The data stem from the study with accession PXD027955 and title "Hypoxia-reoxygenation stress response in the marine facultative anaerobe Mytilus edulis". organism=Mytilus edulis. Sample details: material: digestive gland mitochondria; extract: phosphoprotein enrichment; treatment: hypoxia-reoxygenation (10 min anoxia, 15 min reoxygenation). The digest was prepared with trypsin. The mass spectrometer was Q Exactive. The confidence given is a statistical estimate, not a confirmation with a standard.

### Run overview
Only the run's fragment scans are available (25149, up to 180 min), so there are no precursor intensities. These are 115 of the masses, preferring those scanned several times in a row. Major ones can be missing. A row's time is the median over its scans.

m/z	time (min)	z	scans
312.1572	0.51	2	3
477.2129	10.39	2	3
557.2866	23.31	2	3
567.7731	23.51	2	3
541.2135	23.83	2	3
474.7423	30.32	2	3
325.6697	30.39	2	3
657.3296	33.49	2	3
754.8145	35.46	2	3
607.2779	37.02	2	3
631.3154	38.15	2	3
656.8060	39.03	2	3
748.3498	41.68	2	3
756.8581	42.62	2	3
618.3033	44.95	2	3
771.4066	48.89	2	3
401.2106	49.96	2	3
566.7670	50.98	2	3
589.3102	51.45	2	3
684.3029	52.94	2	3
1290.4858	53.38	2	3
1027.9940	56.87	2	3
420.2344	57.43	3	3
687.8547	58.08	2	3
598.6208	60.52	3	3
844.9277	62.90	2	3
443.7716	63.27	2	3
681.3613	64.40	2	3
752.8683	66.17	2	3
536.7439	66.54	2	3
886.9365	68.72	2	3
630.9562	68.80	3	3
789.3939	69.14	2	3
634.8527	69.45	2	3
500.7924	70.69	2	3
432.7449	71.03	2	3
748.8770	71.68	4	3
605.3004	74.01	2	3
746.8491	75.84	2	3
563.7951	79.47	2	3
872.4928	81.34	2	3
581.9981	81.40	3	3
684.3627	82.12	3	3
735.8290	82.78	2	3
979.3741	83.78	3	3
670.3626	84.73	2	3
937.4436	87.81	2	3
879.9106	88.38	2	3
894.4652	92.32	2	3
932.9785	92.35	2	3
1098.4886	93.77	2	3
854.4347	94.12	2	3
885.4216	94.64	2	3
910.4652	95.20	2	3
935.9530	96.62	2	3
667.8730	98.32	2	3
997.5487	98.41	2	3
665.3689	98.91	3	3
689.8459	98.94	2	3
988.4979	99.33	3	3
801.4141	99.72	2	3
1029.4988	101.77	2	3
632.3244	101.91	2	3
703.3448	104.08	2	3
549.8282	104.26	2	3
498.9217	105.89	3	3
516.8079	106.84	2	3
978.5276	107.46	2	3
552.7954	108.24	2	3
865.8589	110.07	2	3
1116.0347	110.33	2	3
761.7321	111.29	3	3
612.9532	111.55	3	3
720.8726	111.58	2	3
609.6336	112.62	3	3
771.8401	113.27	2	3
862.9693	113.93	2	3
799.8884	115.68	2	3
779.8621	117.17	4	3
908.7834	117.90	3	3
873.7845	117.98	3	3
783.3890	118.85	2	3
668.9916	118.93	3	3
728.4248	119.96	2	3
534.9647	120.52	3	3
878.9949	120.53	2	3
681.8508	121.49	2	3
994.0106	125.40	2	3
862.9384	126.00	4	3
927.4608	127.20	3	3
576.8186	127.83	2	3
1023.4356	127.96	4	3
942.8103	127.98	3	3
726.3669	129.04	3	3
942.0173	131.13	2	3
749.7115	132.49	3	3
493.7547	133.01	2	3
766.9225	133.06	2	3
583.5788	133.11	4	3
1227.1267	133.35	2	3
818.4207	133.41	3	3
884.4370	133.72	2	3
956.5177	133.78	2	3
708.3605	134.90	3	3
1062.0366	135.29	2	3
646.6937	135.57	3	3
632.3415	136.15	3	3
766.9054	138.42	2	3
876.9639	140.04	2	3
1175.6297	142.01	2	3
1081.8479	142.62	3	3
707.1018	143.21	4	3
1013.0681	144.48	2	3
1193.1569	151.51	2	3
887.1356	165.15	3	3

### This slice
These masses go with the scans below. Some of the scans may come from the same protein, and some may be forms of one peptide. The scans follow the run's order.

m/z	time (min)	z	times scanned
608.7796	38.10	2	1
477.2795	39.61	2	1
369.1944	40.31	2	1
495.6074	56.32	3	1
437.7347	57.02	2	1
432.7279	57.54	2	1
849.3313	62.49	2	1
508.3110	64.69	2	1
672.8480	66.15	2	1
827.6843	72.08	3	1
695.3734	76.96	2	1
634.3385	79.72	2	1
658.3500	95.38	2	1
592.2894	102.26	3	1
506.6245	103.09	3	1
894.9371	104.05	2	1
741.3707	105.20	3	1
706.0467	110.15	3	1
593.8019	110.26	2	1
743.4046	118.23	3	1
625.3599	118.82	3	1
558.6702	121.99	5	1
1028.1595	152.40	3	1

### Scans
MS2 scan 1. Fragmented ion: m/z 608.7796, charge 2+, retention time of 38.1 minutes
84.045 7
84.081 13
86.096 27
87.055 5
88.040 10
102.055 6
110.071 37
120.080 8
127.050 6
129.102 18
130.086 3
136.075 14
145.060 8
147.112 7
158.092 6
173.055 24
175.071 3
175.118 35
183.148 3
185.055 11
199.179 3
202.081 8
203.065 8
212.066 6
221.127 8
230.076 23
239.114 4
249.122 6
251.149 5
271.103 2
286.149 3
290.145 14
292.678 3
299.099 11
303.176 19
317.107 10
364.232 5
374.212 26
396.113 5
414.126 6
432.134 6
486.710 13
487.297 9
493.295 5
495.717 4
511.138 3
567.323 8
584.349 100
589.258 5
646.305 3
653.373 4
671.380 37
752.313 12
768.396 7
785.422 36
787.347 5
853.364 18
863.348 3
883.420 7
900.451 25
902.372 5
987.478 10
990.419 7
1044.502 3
Interpreted peaks: 175.118 y1 +R | 303.176 y2 +Q | 374.212 y3 +A | 487.297 y4 +L | 584.349 y5 +P | 671.380 y6 +S | 785.422 y7 +N | 900.451 y8 +D | 987.478 y9 +S | 1044.502 y10 +G | 173.055 b2 +DG | 230.076 b3 +G | 317.107 b4 +S | 432.134 b5 +D | 158.092 y1-NH3 | 286.149 y2-NH3 | 567.323 y5-NH3 | 653.373 y6-H2O | 768.396 y7-NH3 | 883.420 y8-NH3 | 212.066 b3-H2O | 299.099 b4-H2O | 414.126 b5-H2O | 88.040 a1 | 145.060 a2 | 202.081 a3 | 175.071 int(SD-CO) | 185.055 int(SD-H2O) | 203.065 int(SD) | 84.045 immonium Q-NH3 | 86.096 immonium L/I | 87.055 immonium N
Proposed peptides:
* DGGSDNSPLAQR (near certain, 99%)
Another precursor seems to contribute: LLHTYSPDDR [z=2] - 290.145 y2 | 364.232 b3 | 589.258 y5 | 752.313 y6 | 853.364 y7 | 990.419 y8

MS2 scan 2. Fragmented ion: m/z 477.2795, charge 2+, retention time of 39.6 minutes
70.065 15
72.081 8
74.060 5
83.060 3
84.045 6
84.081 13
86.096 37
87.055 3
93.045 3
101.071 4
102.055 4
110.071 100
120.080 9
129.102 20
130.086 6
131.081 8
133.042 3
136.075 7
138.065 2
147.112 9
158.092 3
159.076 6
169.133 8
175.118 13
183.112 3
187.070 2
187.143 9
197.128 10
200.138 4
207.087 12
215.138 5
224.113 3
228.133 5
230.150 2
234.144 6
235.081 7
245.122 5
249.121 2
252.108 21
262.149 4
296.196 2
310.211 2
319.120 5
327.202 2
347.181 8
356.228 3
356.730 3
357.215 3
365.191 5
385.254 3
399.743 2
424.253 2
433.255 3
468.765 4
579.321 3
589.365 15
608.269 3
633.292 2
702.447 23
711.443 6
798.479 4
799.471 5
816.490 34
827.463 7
Interpreted peaks: 175.118 y1 +R | 262.149 y2 +S | 589.365 y5 +ITI | 702.447 y6 +L | 816.490 y7 +N | 252.108 b2 +HN | 365.191 b3 +L | 579.321 b5 +IT | 158.092 y1-NH3 | 245.122 y2-NH3 | 798.479 y7-H2O | 799.471 y7-NH3 | 399.743 y7-H2O^2 | 235.081 b2-NH3 | 347.181 b3-H2O | 224.113 a2 | 468.765 parent-NH3^2 | 187.143 int(IT-CO) | 197.128 int(IT-H2O) | 200.138 int(NL-CO) | 215.138 int(IT) | 228.133 int(NL) | 74.060 immonium T | 86.096 immonium L/I | 87.055 immonium N | 110.071 immonium H
Proposed peptides:
* HNLITISR (near certain, 99%)

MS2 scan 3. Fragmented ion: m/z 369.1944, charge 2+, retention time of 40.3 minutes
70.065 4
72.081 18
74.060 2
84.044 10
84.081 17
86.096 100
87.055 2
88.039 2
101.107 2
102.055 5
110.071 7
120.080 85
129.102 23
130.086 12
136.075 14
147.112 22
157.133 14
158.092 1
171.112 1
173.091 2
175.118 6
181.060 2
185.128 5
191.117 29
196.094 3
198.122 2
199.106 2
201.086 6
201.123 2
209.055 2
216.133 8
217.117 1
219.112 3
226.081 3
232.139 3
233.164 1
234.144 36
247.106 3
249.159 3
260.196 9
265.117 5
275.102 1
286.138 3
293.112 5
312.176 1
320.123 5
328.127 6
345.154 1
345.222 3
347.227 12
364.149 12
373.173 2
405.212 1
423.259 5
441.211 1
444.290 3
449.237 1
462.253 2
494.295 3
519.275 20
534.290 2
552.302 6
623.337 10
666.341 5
Interpreted peaks: 147.112 y1 +K | 234.144 y2 +S | 347.227 y3 +I | 462.253 y4 +D | 519.275 y5 +G | 666.341 y6 +F | 219.112 b2 +AF | 129.102 y1-H2O | 130.086 y1-NH3 | 216.133 y2-H2O | 217.117 y2-NH3 | 191.117 a2 | 201.123 int(IS) | 286.138 int(GDI) | 320.123 int(FGD) | 373.173 int(GDIS) | 84.081 immonium K-NH3 | 86.096 immonium L/I | 88.039 immonium D | 101.107 immonium K | 120.080 immonium F
Proposed peptides:
* AFGDISK (near certain, 99%)

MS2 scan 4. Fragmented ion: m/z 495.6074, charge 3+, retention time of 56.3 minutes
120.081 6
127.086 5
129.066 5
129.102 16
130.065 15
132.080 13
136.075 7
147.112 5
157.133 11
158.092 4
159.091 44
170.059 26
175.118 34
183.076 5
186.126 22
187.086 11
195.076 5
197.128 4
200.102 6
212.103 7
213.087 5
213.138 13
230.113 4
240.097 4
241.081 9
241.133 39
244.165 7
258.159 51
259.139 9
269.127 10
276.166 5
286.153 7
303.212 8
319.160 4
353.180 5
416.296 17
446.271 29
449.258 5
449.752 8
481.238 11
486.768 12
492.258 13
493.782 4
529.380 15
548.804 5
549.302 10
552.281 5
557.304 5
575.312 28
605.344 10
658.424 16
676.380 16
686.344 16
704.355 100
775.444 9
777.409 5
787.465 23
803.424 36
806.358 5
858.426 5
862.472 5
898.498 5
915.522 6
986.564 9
Interpreted peaks: 175.118 y1 +R | 303.212 y2 +K | 416.296 y3 +L | 529.380 y4 +I | 658.424 y5 +E | 787.465 y6 +E | 915.522 y7 +Q | 986.564 y8 +A | 493.782 y8^2 | 158.092 y1-NH3 | 898.498 y7-NH3 | 449.258 y7-H2O^2 | 449.752 y7-NH3^2 | 548.804 y9-H2O^2 | 549.302 y9-NH3^2 | 605.344 y10-H2O^2 | 240.097 b2-H2O | 241.081 b2-NH3 | 353.180 b3-H2O | 481.238 b4-H2O | 552.281 b5-H2O | 230.113 a2
Proposed peptides:
* QELQAQEEILKR (near certain, 99%)

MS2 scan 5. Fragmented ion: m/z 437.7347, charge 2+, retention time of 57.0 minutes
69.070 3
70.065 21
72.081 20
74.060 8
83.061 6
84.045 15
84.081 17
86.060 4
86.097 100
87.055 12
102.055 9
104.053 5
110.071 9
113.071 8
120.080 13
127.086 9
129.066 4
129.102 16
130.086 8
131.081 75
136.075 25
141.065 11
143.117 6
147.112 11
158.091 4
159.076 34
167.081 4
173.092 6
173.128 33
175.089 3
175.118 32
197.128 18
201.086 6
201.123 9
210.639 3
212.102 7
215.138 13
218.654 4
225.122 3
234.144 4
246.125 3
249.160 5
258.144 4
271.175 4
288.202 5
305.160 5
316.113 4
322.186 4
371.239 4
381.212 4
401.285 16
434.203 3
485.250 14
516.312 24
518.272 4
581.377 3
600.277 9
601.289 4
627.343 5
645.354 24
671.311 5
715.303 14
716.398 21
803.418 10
Interpreted peaks: 175.118 y1 +R | 288.202 y2 +I | 401.285 y3 +L | 516.312 y4 +D | 645.354 y5 +E | 716.398 y6 +A | 803.418 y7 +S | 159.076 b2 +AS | 158.091 y1-NH3 | 271.175 y2-NH3 | 627.343 y5-H2O | 141.065 b2-H2O | 212.102 b3-H2O | 131.081 a2 | 173.092 int(AE-CO) | 201.086 int(AE) | 316.113 int(AED) | 84.045 immonium E-H2O | 86.097 immonium L/I | 102.055 immonium E
Proposed peptides:
* ASAEDLIR (near certain, 99%)

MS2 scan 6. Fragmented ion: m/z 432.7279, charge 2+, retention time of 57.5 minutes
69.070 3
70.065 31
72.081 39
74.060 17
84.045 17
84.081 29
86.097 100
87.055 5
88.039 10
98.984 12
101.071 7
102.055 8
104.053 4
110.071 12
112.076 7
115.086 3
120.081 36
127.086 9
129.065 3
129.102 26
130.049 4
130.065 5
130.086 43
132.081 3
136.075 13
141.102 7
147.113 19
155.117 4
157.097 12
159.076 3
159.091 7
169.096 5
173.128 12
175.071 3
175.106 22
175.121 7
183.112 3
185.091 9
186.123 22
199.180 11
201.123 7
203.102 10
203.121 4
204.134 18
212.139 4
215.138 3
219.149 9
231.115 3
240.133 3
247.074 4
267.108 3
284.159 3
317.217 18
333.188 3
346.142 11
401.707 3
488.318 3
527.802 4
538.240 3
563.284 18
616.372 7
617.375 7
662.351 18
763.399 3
Interpreted peaks: 147.113 y1 +K | 204.134 y2 +G | 317.217 y3 +L | 563.284 y5 +MD | 662.351 y6 +V | 763.399 y7 +T | 203.102 b2 +TT | 129.102 y1-H2O | 130.086 y1-NH3 | 186.123 y2-H2O | 185.091 b2-H2O | 284.159 b3-H2O | 74.060 a1 | 175.106 a2 | 173.128 int(TV-CO) | 183.112 int(TV-H2O) | 201.123 int(TV) | 203.121 int(VM-CO) | 231.115 int(VM) | 247.074 int(MD) | 346.142 int(VMD) | 72.081 immonium V | 84.081 immonium K-NH3 | 86.097 immonium L/I | 88.039 immonium D | 104.053 immonium M
Proposed peptides:
* TTVMDLGK (very likely, 95%)

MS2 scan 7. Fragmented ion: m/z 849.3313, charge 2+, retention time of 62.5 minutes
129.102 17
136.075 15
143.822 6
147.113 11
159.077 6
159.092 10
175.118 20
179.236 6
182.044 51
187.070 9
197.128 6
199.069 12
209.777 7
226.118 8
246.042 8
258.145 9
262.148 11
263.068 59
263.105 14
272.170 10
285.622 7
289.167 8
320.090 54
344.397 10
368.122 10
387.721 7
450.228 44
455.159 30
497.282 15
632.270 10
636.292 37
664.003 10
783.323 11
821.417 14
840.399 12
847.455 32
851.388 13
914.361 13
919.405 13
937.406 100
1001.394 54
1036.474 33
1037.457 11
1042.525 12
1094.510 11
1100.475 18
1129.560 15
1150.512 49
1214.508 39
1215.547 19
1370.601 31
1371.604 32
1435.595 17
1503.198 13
Interpreted peaks: nothing assigned
Proposed peptides: no confident match
Some peaks fit a peptide that may have been co-isolated: DM(ox)GYNVSMM(ox)ADSTSR [z=2] - 175.118 y1 | 263.068 b2 | 320.090 b3 | 450.228 y4 | 636.292 y6 | 1100.475 y10 | 1214.508 y11

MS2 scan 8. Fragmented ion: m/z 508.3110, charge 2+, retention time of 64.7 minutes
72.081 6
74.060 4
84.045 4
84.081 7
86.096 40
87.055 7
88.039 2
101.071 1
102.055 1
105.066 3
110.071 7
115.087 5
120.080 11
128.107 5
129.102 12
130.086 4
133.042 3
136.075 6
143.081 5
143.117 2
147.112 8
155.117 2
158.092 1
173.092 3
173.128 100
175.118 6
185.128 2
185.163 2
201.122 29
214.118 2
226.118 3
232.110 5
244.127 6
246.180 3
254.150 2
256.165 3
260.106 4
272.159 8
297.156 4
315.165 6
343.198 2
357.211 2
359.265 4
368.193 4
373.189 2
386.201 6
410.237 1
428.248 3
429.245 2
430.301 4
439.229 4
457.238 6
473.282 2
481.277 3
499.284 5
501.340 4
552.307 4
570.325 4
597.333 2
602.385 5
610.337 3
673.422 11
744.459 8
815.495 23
Interpreted peaks: 147.112 y1 +K | 246.180 y2 +V | 359.265 y3 +L | 430.301 y4 +A | 501.340 y5 +A | 602.385 y6 +T | 673.422 y7 +A | 744.459 y8 +A | 815.495 y9 +A | 201.122 b2 +SI | 272.159 b3 +A | 343.198 b4 +A | 129.102 y1-H2O | 130.086 y1-NH3 | 254.150 b3-H2O | 173.128 a2 | 115.087 int(AA-CO) | 143.081 int(AA) | 173.092 int(AT) | 185.128 int(IA) | 214.118 int(AAA) | 226.118 int(AAT-H2O) | 244.127 int(AAT) | 256.165 int(IAA) | 315.165 int(AAAT) | 357.211 int(TAAL) | 72.081 immonium V | 74.060 immonium T | 84.081 immonium K-NH3 | 86.096 immonium L/I
Proposed peptides:
* SIAAATAALVK (near certain, 99%)

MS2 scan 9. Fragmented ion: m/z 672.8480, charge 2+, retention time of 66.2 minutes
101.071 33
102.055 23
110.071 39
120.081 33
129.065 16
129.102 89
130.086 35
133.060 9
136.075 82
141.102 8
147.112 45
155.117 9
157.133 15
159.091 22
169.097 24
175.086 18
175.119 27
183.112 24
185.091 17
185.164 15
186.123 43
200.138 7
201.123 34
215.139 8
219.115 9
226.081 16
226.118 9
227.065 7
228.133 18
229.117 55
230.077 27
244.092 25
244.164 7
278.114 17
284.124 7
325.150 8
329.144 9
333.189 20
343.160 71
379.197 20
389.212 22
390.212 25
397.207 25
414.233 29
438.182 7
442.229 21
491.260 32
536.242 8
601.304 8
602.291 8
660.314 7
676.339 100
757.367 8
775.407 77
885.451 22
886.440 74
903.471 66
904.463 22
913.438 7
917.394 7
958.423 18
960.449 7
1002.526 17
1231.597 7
Interpreted peaks: 147.112 y1 +K | 333.189 y2 +W | 390.212 y3 +G | 491.260 y4 +T | 676.339 y6 +GQ | 775.407 y7 +V | 903.471 y8 +Q | 1002.526 y9 +V | 1231.597 y11 +DN | 229.117 b2 +LD | 343.160 b3 +N | 442.229 b4 +V | 129.102 y1-H2O | 130.086 y1-NH3 | 601.304 y5-H2O | 602.291 y5-NH3 | 885.451 y8-H2O | 886.440 y8-NH3 | 325.150 b3-H2O | 201.123 a2 | 414.233 a4 | 200.138 int(VQ-CO) | 228.133 int(VQ) | 230.077 int(DN) | 329.144 int(DNV) | 101.071 immonium Q | 159.091 immonium W
Proposed peptides:
* LDNVQVGQTGWK (near certain, 99%)

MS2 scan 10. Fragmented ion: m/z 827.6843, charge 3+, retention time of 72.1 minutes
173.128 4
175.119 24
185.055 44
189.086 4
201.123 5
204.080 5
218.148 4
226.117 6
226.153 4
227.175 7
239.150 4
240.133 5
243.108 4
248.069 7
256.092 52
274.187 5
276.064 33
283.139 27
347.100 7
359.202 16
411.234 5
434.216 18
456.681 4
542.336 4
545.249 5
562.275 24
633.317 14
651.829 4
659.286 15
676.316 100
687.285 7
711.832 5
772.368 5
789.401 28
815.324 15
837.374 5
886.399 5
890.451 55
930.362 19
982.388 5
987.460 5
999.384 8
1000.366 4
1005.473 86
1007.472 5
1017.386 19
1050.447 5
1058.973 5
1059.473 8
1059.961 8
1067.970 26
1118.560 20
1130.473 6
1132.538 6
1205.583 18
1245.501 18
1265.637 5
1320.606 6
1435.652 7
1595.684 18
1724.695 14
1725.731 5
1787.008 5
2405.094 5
Interpreted peaks: 175.119 y1 +R | 274.187 y2 +V | 434.216 y3 +C(cam) | 562.275 y4 +Q | 676.316 y5 +N | 789.401 y6 +I | 890.451 y7 +T | 1005.473 y8 +D | 1118.560 y9 +L | 1205.583 y10 +S | 1320.606 y11 +D | 1435.652 y12 +D | 1595.684 y13 +C(cam) | 1724.695 y14 +E | 1067.970 y18^2 | 276.064 b2 +DC(cam) | 347.100 b3 +A | 545.249 y4-NH3 | 659.286 y5-NH3 | 772.368 y6-NH3 | 987.460 y8-H2O | 1058.973 y18-H2O^2 | 1059.473 y18-NH3^2 | 248.069 a2 | 173.128 int(SL-CO) | 201.123 int(SL) | 226.117 int(APG) | 243.108 int(NQ) | 283.139 int(PGQ) | 411.234 int(PGQK)
Proposed peptides:
* DC(cam)APGQKEC(cam)DDSLDTINQC(cam)VR (near certain, 99%)

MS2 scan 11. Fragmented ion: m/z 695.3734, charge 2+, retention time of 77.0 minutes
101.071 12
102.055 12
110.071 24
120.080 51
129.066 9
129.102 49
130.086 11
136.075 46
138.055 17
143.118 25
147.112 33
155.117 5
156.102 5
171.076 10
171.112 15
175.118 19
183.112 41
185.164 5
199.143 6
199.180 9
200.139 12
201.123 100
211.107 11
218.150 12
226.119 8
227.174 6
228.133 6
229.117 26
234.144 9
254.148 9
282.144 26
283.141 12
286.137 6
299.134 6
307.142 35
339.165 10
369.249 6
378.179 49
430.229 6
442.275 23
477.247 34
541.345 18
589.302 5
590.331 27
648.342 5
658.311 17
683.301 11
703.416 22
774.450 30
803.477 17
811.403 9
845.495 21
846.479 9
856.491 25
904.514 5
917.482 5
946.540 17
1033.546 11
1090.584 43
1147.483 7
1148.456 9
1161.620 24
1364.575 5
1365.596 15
Interpreted peaks: 147.112 y1 +K | 307.142 y2 +C(cam) | 378.179 y3 +A | 477.247 y4 +V | 590.331 y5 +L | 703.416 y6 +L | 774.450 y7 +A | 845.495 y8 +A | 946.540 y9 +T | 1090.584 y11 +GS | 1161.620 y12 +A | 229.117 b2 +EV | 129.102 y1-H2O | 130.086 y1-NH3 | 211.107 b2-H2O | 282.144 b3-H2O | 339.165 b4-H2O | 102.055 a1 | 201.123 a2 | 101.071 int(AG-CO) | 129.066 int(AG) | 143.118 int(VA-CO) | 171.112 int(VA) | 199.180 int(LL-CO) | 227.174 int(LL) | 228.133 int(VAG) | 369.249 int(AALL)
Proposed peptides:
* EVAGSTAALLVAC(cam)K (near certain, 99%)

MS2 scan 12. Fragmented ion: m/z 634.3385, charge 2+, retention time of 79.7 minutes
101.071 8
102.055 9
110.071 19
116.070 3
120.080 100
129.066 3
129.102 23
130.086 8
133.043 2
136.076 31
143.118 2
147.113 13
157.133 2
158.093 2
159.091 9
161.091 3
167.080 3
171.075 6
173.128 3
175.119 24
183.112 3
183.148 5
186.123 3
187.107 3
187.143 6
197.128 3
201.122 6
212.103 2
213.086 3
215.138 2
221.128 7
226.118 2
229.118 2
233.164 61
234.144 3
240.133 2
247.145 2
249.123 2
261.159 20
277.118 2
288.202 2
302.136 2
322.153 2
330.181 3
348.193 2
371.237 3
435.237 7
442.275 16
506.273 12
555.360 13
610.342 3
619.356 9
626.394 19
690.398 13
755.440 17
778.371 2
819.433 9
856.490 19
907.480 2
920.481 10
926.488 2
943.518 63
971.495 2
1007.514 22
Interpreted peaks: 175.119 y1 +R | 322.153 y2 +M(ox) | 435.237 y3 +I | 506.273 y4 +A | 619.356 y5 +I | 690.398 y6 +A | 819.433 y7 +E | 920.481 y8 +T | 1007.514 y9 +S | 261.159 b2 +FL | 348.193 b3 +S | 158.093 y1-NH3 | 371.237 y3-CH4SO | 442.275 y4-CH4SO | 555.360 y5-CH4SO | 626.394 y6-CH4SO | 755.440 y7-CH4SO | 856.490 y8-CH4SO | 943.518 y9-CH4SO | 330.181 b3-H2O | 233.164 a2 | 173.128 int(LS-CO) | 183.112 int(LS-H2O) | 201.122 int(LS) | 102.055 immonium E | 120.080 immonium F
Proposed peptides:
* FLSTEAIAIM(ox)R (near certain, 99%)

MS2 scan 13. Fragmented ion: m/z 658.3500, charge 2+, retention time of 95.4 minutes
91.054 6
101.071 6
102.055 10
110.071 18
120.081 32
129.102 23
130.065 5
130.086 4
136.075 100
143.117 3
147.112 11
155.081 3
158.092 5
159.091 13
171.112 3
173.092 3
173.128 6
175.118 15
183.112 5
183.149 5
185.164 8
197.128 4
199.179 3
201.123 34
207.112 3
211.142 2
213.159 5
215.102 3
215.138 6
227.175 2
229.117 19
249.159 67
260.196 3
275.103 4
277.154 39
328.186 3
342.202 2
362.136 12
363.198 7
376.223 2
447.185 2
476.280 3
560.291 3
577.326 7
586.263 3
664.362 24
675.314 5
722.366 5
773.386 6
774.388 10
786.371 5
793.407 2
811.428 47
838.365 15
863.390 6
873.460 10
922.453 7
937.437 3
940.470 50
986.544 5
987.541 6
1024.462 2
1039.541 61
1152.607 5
Interpreted peaks: 175.118 y1 +R | 363.198 y3 +TS | 476.280 y4 +I | 577.326 y5 +T | 664.362 y6 +S | 811.428 y7 +F | 940.470 y8 +E | 1039.541 y9 +V | 1152.607 y10 +L | 277.154 b2 +YL | 376.223 b3 +V | 158.092 y1-NH3 | 793.407 y7-H2O | 922.453 y8-H2O | 249.159 a2 | 185.164 int(LV-CO) | 197.128 int(TI-H2O) | 201.123 int(VE-CO) | 213.159 int(LV) | 215.138 int(TI) | 229.117 int(VE) | 342.202 int(LVE) | 102.055 immonium E | 120.081 immonium F | 136.075 immonium Y
Proposed peptides:
* YLVEFSTITSR (near certain, 99%)

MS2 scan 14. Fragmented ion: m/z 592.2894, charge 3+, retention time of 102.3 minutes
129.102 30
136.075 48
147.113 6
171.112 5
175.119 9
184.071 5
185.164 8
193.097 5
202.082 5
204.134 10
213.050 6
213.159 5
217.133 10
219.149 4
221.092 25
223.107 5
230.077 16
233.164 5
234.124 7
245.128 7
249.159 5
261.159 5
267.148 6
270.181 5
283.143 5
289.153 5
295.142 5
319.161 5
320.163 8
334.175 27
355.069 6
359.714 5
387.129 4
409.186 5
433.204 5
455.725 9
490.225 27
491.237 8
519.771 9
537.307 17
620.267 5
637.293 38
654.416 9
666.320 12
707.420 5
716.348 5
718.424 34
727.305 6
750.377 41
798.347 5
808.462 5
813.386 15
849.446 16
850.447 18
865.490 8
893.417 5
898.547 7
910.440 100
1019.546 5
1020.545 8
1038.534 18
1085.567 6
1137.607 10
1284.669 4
Interpreted peaks: 175.119 y1 +R | 666.320 y5 | 813.386 y6 +F | 910.440 y7 +P | 455.725 y7^2 | 1038.534 y8 +K | 519.771 y8^2 | 1137.607 y9 +V | 1284.669 y10 +F | 230.077 b2 +ND | 893.417 y7-NH3 | 213.050 b2-NH3 | 202.082 a2 | 409.186 int(NFF)
Proposed peptides:
* NDNFFVKPFESQFR (near certain, 99%)

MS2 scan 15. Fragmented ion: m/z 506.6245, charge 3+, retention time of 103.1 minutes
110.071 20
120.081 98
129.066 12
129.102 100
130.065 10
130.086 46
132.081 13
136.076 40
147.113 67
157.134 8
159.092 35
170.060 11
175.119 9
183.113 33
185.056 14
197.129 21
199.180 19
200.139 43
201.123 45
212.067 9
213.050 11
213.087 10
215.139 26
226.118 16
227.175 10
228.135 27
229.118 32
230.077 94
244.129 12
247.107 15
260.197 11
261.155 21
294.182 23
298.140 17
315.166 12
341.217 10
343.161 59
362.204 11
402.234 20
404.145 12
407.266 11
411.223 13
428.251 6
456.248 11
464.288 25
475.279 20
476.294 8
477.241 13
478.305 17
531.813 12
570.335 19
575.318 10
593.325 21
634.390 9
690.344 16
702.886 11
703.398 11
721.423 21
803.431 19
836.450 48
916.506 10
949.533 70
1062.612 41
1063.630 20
Interpreted peaks: 147.113 y1 +K | 260.197 y2 +L | 407.266 y3 +F | 464.288 y4 +G | 593.325 y5 +E | 721.423 y6 +K | 836.450 y7 +D | 949.533 y8 +L | 1062.612 y9 +L | 531.813 y9^2 | 702.886 y12^2 +DNL | 229.118 b2 +LD | 343.161 b3 +N | 456.248 b4 +L | 129.102 y1-H2O | 130.086 y1-NH3 | 575.318 y5-H2O | 201.123 a2 | 315.166 a3 | 428.251 a4 | 199.180 int(LL-CO) | 200.139 int(NL-CO) | 227.175 int(LL) | 228.135 int(NL) | 230.077 int(DN) | 244.129 int(DK) | 341.217 int(NLL) | 120.081 immonium F
Proposed peptides:
* LDNLLLDKEGFLK (near certain, 99%)

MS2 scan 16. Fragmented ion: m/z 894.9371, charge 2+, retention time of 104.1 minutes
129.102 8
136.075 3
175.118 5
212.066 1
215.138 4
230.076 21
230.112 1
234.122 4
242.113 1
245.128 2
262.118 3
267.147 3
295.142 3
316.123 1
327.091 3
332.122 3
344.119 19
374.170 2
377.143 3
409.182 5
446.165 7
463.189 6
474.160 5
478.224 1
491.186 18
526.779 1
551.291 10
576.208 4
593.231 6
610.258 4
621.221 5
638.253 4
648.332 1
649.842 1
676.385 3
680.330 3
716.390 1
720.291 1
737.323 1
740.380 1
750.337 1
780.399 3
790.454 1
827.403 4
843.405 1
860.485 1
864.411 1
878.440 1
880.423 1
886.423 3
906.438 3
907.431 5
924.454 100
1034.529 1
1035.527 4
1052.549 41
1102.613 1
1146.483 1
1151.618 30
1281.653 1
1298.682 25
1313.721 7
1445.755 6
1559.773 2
Interpreted peaks: nothing assigned
Proposed peptides: no peptide assigned

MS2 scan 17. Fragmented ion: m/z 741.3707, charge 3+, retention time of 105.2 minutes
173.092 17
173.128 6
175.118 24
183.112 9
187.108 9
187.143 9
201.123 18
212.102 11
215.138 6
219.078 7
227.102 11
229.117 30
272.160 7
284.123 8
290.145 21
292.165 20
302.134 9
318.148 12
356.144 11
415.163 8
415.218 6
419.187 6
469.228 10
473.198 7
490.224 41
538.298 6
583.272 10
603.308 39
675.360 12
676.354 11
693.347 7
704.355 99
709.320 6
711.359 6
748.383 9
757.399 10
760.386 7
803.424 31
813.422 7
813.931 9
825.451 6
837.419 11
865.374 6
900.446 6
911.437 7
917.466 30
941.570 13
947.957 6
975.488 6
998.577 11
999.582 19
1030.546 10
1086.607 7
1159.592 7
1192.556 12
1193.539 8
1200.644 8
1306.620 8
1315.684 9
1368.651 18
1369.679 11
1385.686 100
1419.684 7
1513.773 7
Interpreted peaks: 175.118 y1 +R | 290.145 y2 +D | 419.187 y3 +E | 490.224 y4 +A | 603.308 y5 +I | 704.355 y6 +T | 803.424 y7 +V | 917.466 y8 +N | 1030.546 y9 +L | 1159.592 y10 +E | 1385.686 y12 +PE | 693.347 y12^2 | 1513.773 y13 +K | 757.399 y13^2 | 947.957 y16^2 +SMY | 229.117 b2 +LD | 415.218 b4 +VS | 709.320 b6 +MY | 837.419 b7 +K | 1192.556 b10 +PEE | 1419.684 b12 +LN | 473.198 y4-NH3 | 900.446 y8-NH3 | 1368.651 y12-NH3 | 748.383 y13-H2O^2 | 201.123 a2 | 187.108 int(VS) | 187.143 int(TI-CO) | 215.138 int(TI) | 219.078 int(SM) | 227.102 int(PE) | 284.123 int(DVS-H2O) | 292.165 int(YK) | 302.134 int(DVS) | 318.148 int(VSM) | 356.144 int(PEE) | 469.228 int(PEEL) | 583.272 int(PEELN)
Proposed peptides:
* LDVSMYKPEELNVTIAEDR (near certain, 99%)

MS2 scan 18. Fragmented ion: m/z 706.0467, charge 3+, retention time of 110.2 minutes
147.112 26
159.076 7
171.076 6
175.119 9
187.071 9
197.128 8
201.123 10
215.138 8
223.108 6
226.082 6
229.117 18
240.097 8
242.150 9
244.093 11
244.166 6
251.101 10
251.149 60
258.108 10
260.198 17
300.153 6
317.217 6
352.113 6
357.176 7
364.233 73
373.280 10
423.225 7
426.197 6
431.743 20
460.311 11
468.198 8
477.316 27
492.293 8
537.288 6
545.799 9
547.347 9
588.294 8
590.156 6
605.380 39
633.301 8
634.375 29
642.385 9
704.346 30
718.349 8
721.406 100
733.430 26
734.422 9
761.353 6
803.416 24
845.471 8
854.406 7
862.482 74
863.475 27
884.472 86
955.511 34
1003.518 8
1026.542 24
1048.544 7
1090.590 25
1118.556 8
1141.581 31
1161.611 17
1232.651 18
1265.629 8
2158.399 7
Interpreted peaks: 147.112 y1 +K | 260.198 y2 +L | 373.280 y3 +L | 460.311 y4 +S | 547.347 y5 +S | 634.375 y6 +S | 721.406 y7 +S | 884.472 y8 +Y | 955.511 y9 +A | 1026.542 y10 +A | 1141.581 y11 +D | 251.149 b2 +LH | 364.233 b3 +I | 477.316 b4 +L | 605.380 b5 +Q | 733.430 b6 +Q | 862.482 b7 +E | 431.743 b7^2 | 1090.590 b9 +LD | 545.799 b9^2 | 1161.611 b10 +A | 1232.651 b11 +A | 423.225 b7-NH3^2 | 537.288 b9-NH3^2 | 159.076 int(DA-CO) | 187.071 int(DA) | 201.123 int(SL) | 223.108 int(YS-CO) | 229.117 int(LD) | 240.097 int(QE-H2O) | 242.150 int(LQ) | 251.101 int(YS) | 258.108 int(QE) | 300.153 int(LDA) | 492.293 int(HILQ)
Proposed peptides:
* LHILQQELDAAYSSSSLLK (near certain, 99%)

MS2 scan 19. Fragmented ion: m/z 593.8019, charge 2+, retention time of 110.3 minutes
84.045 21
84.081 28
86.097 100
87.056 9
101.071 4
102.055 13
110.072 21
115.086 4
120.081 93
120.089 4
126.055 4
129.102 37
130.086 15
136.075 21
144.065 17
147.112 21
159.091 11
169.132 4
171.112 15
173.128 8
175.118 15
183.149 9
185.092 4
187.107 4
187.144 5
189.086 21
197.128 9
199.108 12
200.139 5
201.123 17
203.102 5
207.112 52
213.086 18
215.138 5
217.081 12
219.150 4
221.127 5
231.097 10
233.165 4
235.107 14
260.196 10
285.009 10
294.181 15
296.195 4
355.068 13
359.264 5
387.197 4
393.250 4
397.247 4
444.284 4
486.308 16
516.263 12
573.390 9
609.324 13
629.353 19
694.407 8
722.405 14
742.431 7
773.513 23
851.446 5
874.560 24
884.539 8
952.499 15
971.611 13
Interpreted peaks: 147.112 y1 +K | 294.181 y2 +F | 393.250 y3 +V | 609.324 y5 +TD | 722.405 y6 +I | 851.446 y7 +E | 952.499 y8 +T | 235.107 b2 +SF | 129.102 y1-H2O | 130.086 y1-NH3 | 207.112 a2 | 84.045 immonium E-H2O | 84.081 immonium K-NH3 | 86.097 immonium L/I | 102.055 immonium E | 120.081 immonium F
Proposed peptides:
* SFTEITDVFK (near certain, 99%)
Another precursor seems to contribute: DTPTSLLTVLK [z=2] - 217.081 b2 | 260.196 y2 | 359.264 y3 | 773.513 y7 | 874.560 y8 | 971.611 y9

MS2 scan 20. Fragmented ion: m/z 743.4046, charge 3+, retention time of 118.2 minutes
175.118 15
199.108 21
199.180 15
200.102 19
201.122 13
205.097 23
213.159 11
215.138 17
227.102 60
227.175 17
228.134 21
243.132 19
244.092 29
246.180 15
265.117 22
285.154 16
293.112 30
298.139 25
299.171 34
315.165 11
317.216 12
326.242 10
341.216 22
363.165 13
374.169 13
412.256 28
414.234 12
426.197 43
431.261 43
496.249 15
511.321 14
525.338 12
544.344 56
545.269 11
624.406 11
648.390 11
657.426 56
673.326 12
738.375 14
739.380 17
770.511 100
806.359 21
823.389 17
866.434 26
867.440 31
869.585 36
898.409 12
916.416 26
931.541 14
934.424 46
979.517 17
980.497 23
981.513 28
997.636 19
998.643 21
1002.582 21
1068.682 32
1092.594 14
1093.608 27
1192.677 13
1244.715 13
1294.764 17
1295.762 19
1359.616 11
Interpreted peaks: 246.180 y2 +VK | 317.216 y3 +A | 431.261 y4 +N | 544.344 y5 +I | 657.426 y6 +L | 770.511 y7 +L | 869.585 y8 +V | 997.636 y9 +Q | 1068.682 y10 +A | 1294.764 y12 +PE | 205.097 b2 +FG | 363.165 b4 +AS | 806.359 b9 | 934.424 b10 +Q | 1359.616 b14 | 414.234 y4-NH3 | 545.269 b6-H2O | 673.326 b8-H2O | 916.416 b10-H2O | 244.092 int(GAD) | 285.154 int(NAV) | 298.139 int(PEA) | 299.171 int(AQV) | 326.242 int(VLL) | 341.216 int(QVL) | 412.256 int(AQVL) | 426.197 int(QPEA) | 998.643 y9+i | 1295.762 y12+i
Proposed peptides:
* FGASSLGADQPEAQVLLINAVK (near certain, 99%)

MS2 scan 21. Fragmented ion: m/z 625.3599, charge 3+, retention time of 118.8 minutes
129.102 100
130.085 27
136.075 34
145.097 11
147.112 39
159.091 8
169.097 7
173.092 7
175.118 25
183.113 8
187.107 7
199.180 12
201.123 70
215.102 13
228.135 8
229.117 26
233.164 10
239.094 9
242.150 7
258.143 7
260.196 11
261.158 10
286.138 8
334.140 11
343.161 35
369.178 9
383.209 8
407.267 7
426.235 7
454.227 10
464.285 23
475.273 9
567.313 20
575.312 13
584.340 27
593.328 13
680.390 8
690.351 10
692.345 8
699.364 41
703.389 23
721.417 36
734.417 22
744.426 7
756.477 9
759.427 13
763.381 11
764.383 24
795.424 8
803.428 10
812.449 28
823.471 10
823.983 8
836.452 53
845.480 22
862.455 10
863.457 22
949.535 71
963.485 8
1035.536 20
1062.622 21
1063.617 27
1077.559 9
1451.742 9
Against scan 15, this peptide measures about 356.21 Da heavier. Shared peaks include that scan's y2, y3, y4, y5, y6, y7, y8 and y9. Moved by the same mass: that scan's b3 to 699.364 (b6 here), b4 to 812.449 (b7 here).
Interpreted peaks: 147.112 y1 +K | 260.196 y2 +L | 407.267 y3 +F | 464.285 y4 +G | 593.328 y5 +E | 721.417 y6 +K | 836.452 y7 +D | 949.535 y8 +L | 475.273 y8^2 | 1062.622 y9 +L | 759.427 y13^2 | 823.471 y14^2 +K | 229.117 b2 +DL | 699.364 b6 | 812.449 b7 +L | 734.417 b13^2 | 129.102 y1-H2O | 130.085 y1-NH3 | 575.312 y5-H2O | 567.313 b5-H2O | 795.424 b7-NH3 | 201.123 a2 | 228.135 int(NL) | 233.164 int(FL-CO) | 258.143 int(KE) | 261.158 int(FL) | 334.140 int(EGF) | 343.161 int(LDN) | 1063.617 y9+i
Proposed peptides:
* DLKLDNLLLDKEGFLK (near certain, 98%)

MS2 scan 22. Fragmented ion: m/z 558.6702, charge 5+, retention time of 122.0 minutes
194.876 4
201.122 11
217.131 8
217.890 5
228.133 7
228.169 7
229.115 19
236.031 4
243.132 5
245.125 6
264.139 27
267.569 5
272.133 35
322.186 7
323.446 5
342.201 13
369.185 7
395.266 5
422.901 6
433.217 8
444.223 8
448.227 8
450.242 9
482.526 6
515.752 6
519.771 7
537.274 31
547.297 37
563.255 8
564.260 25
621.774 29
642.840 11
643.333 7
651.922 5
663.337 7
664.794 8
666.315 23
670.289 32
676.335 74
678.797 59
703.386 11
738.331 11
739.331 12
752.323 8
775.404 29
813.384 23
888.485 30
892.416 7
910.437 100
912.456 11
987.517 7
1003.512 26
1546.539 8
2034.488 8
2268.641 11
Interpreted peaks: 322.186 y2 +FR | 450.242 y3 +Q | 537.274 y4 +S | 666.315 y5 +E | 813.384 y6 +F | 910.437 y7 +P | 519.771 y8^2 +K | 642.840 y10^2 +FV | 272.133 b2 +RD | 369.185 b3 +P | 670.289 b5 +WD | 564.260 b9^2 | 621.774 b10^2 +D | 678.797 b11^2 +N | 752.323 b12^2 +F | 433.217 y3-NH3 | 892.416 y7-H2O | 217.131 int(PF-CO) | 228.169 int(VK) | 245.125 int(PF)
Proposed peptides:
* RDPWDSVRN(deam)DNFFVKPFESQFR at M+2 (very likely, 90%)

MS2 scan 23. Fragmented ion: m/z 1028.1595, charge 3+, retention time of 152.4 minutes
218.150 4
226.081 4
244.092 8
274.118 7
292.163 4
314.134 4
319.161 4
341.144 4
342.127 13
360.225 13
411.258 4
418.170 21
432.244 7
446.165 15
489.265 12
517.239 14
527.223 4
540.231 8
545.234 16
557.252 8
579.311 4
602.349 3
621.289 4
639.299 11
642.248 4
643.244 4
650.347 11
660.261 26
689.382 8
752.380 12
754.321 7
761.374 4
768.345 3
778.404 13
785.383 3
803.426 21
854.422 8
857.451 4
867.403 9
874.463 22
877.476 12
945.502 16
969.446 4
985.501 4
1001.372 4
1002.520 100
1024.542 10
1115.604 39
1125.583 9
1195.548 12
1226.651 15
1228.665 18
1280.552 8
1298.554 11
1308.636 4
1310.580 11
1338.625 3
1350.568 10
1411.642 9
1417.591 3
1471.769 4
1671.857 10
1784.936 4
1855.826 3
Interpreted peaks: 218.150 y2 +AK | 360.225 y4 +AA | 489.265 y5 +E | 602.349 y6 +I | 689.382 y7 +S | 803.426 y8 +N | 874.463 y9 +A | 945.502 y10 +A | 1002.520 y11 +G | 1115.604 y12 +L | 1471.769 y15 +NEL | 1671.857 y17 +AE | 1784.936 y18 +I | 446.165 b4 | 545.234 b5 +V | 660.261 b6 +D | 1298.554 b12 | 1411.642 b13 +I | 985.501 y11-NH3 | 527.223 b5-H2O | 642.248 b6-H2O | 1280.552 b12-H2O | 418.170 a4 | 517.239 a5 | 226.081 int(EN-H2O) | 244.092 int(EN) | 314.134 int(DPT) | 342.127 int(DPE) | 411.258 int(PTVI) | 540.231 int(PEDPT) | 639.299 int(PEDPTV)
Proposed peptides:
* GSDWVDPEDPTVIAENELLGAANSIEAAAK (very likely, 90%)

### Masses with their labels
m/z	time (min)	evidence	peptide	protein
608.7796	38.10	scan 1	DGGSDNSPLAQR	protein kinase C (A0A8S3QU17)
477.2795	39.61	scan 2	HNLITISR	TLN (A0A8S3PVA1)
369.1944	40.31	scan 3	AFGDISK	FUNDC1 (A0A8S3VQY7)
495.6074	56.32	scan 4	QELQAQEEILKR	TLN (A0A8S3PVA1)
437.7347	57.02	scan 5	ASAEDLIR	TLN (A0A8S3PVA1)
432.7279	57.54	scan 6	TTVMDLGK	TLN (A0A8S3PVA1)
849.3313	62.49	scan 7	unlabelled	-
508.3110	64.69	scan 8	SIAAATAALVK	TLN (A0A8S3PVA1)
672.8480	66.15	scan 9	LDNVQVGQTGWK	protein kinase C (A0A8S3QU17)
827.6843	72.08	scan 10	DC(cam)APGQKEC(cam)DDSLDTINQC(cam)VR	TLN (A0A8S3PVA1)
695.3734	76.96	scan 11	EVAGSTAALLVAC(cam)K	TLN (A0A8S3PVA1)
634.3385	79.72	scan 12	FLSTEAIAIM(ox)R	protein kinase C (A0A8S3QU17)
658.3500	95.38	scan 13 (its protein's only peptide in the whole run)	YLVEFSTITSR	Poly [ADP-ribose] polymerase (A0A8S3S8Y7) (rests on one peptide)
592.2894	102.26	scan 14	NDNFFVKPFESQFR	CRYAB (A0A8S3VBZ7)
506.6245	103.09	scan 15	LDNLLLDKEGFLK	protein kinase C (A0A8S3QU17)
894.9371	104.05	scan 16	unlabelled	-
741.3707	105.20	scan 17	LDVSMYKPEELNVTIAEDR	CRYAB (A0A8S3VBZ7)
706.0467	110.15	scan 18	LHILQQELDAAYSSSSLLK	protein kinase C (A0A8S3QU17)
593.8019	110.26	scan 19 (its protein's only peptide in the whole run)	SFTEITDVFK	Growth hormone-regulated TBC protein 1 (A0A8S3V2P2) (rests on one peptide)
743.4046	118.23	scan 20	FGASSLGADQPEAQVLLINAVK	TLN (A0A8S3PVA1)
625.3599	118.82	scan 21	DLKLDNLLLDKEGFLK	protein kinase C (A0A8S3QU17)
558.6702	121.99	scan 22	RDPWDSVRN(deam)DNFFVKPFESQFR at M+2	CRYAB (A0A8S3VBZ7)
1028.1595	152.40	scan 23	GSDWVDPEDPTVIAENELLGAANSIEAAAK	TLN (A0A8S3PVA1)

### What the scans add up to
- Scans 1, 9, 12, 15, 18 and 21: 6 peptides of protein kinase C (MEDL_14788, A0A8S3QU17). These scans cover residues 15-26, 179-197, 283-294, 690-705 and 787-797 of its 892 residues.
- Scans 2, 4, 5, 6, 8, 10, 11, 20 and 23: 9 peptides of TLN (MEDL_3170, A0A8S3PVA1). These scans cover residues 38-58, 302-309, 448-469, 554-561, 667-674, 692-721, 751-761, 833-846 and 902-913 of its 944 residues.
- Scans 14, 17 and 22: 3 peptides of CRYAB (MEDL_63267, A0A8S3VBZ7). These scans cover residues 34-55 and 103-121 of its 208 residues.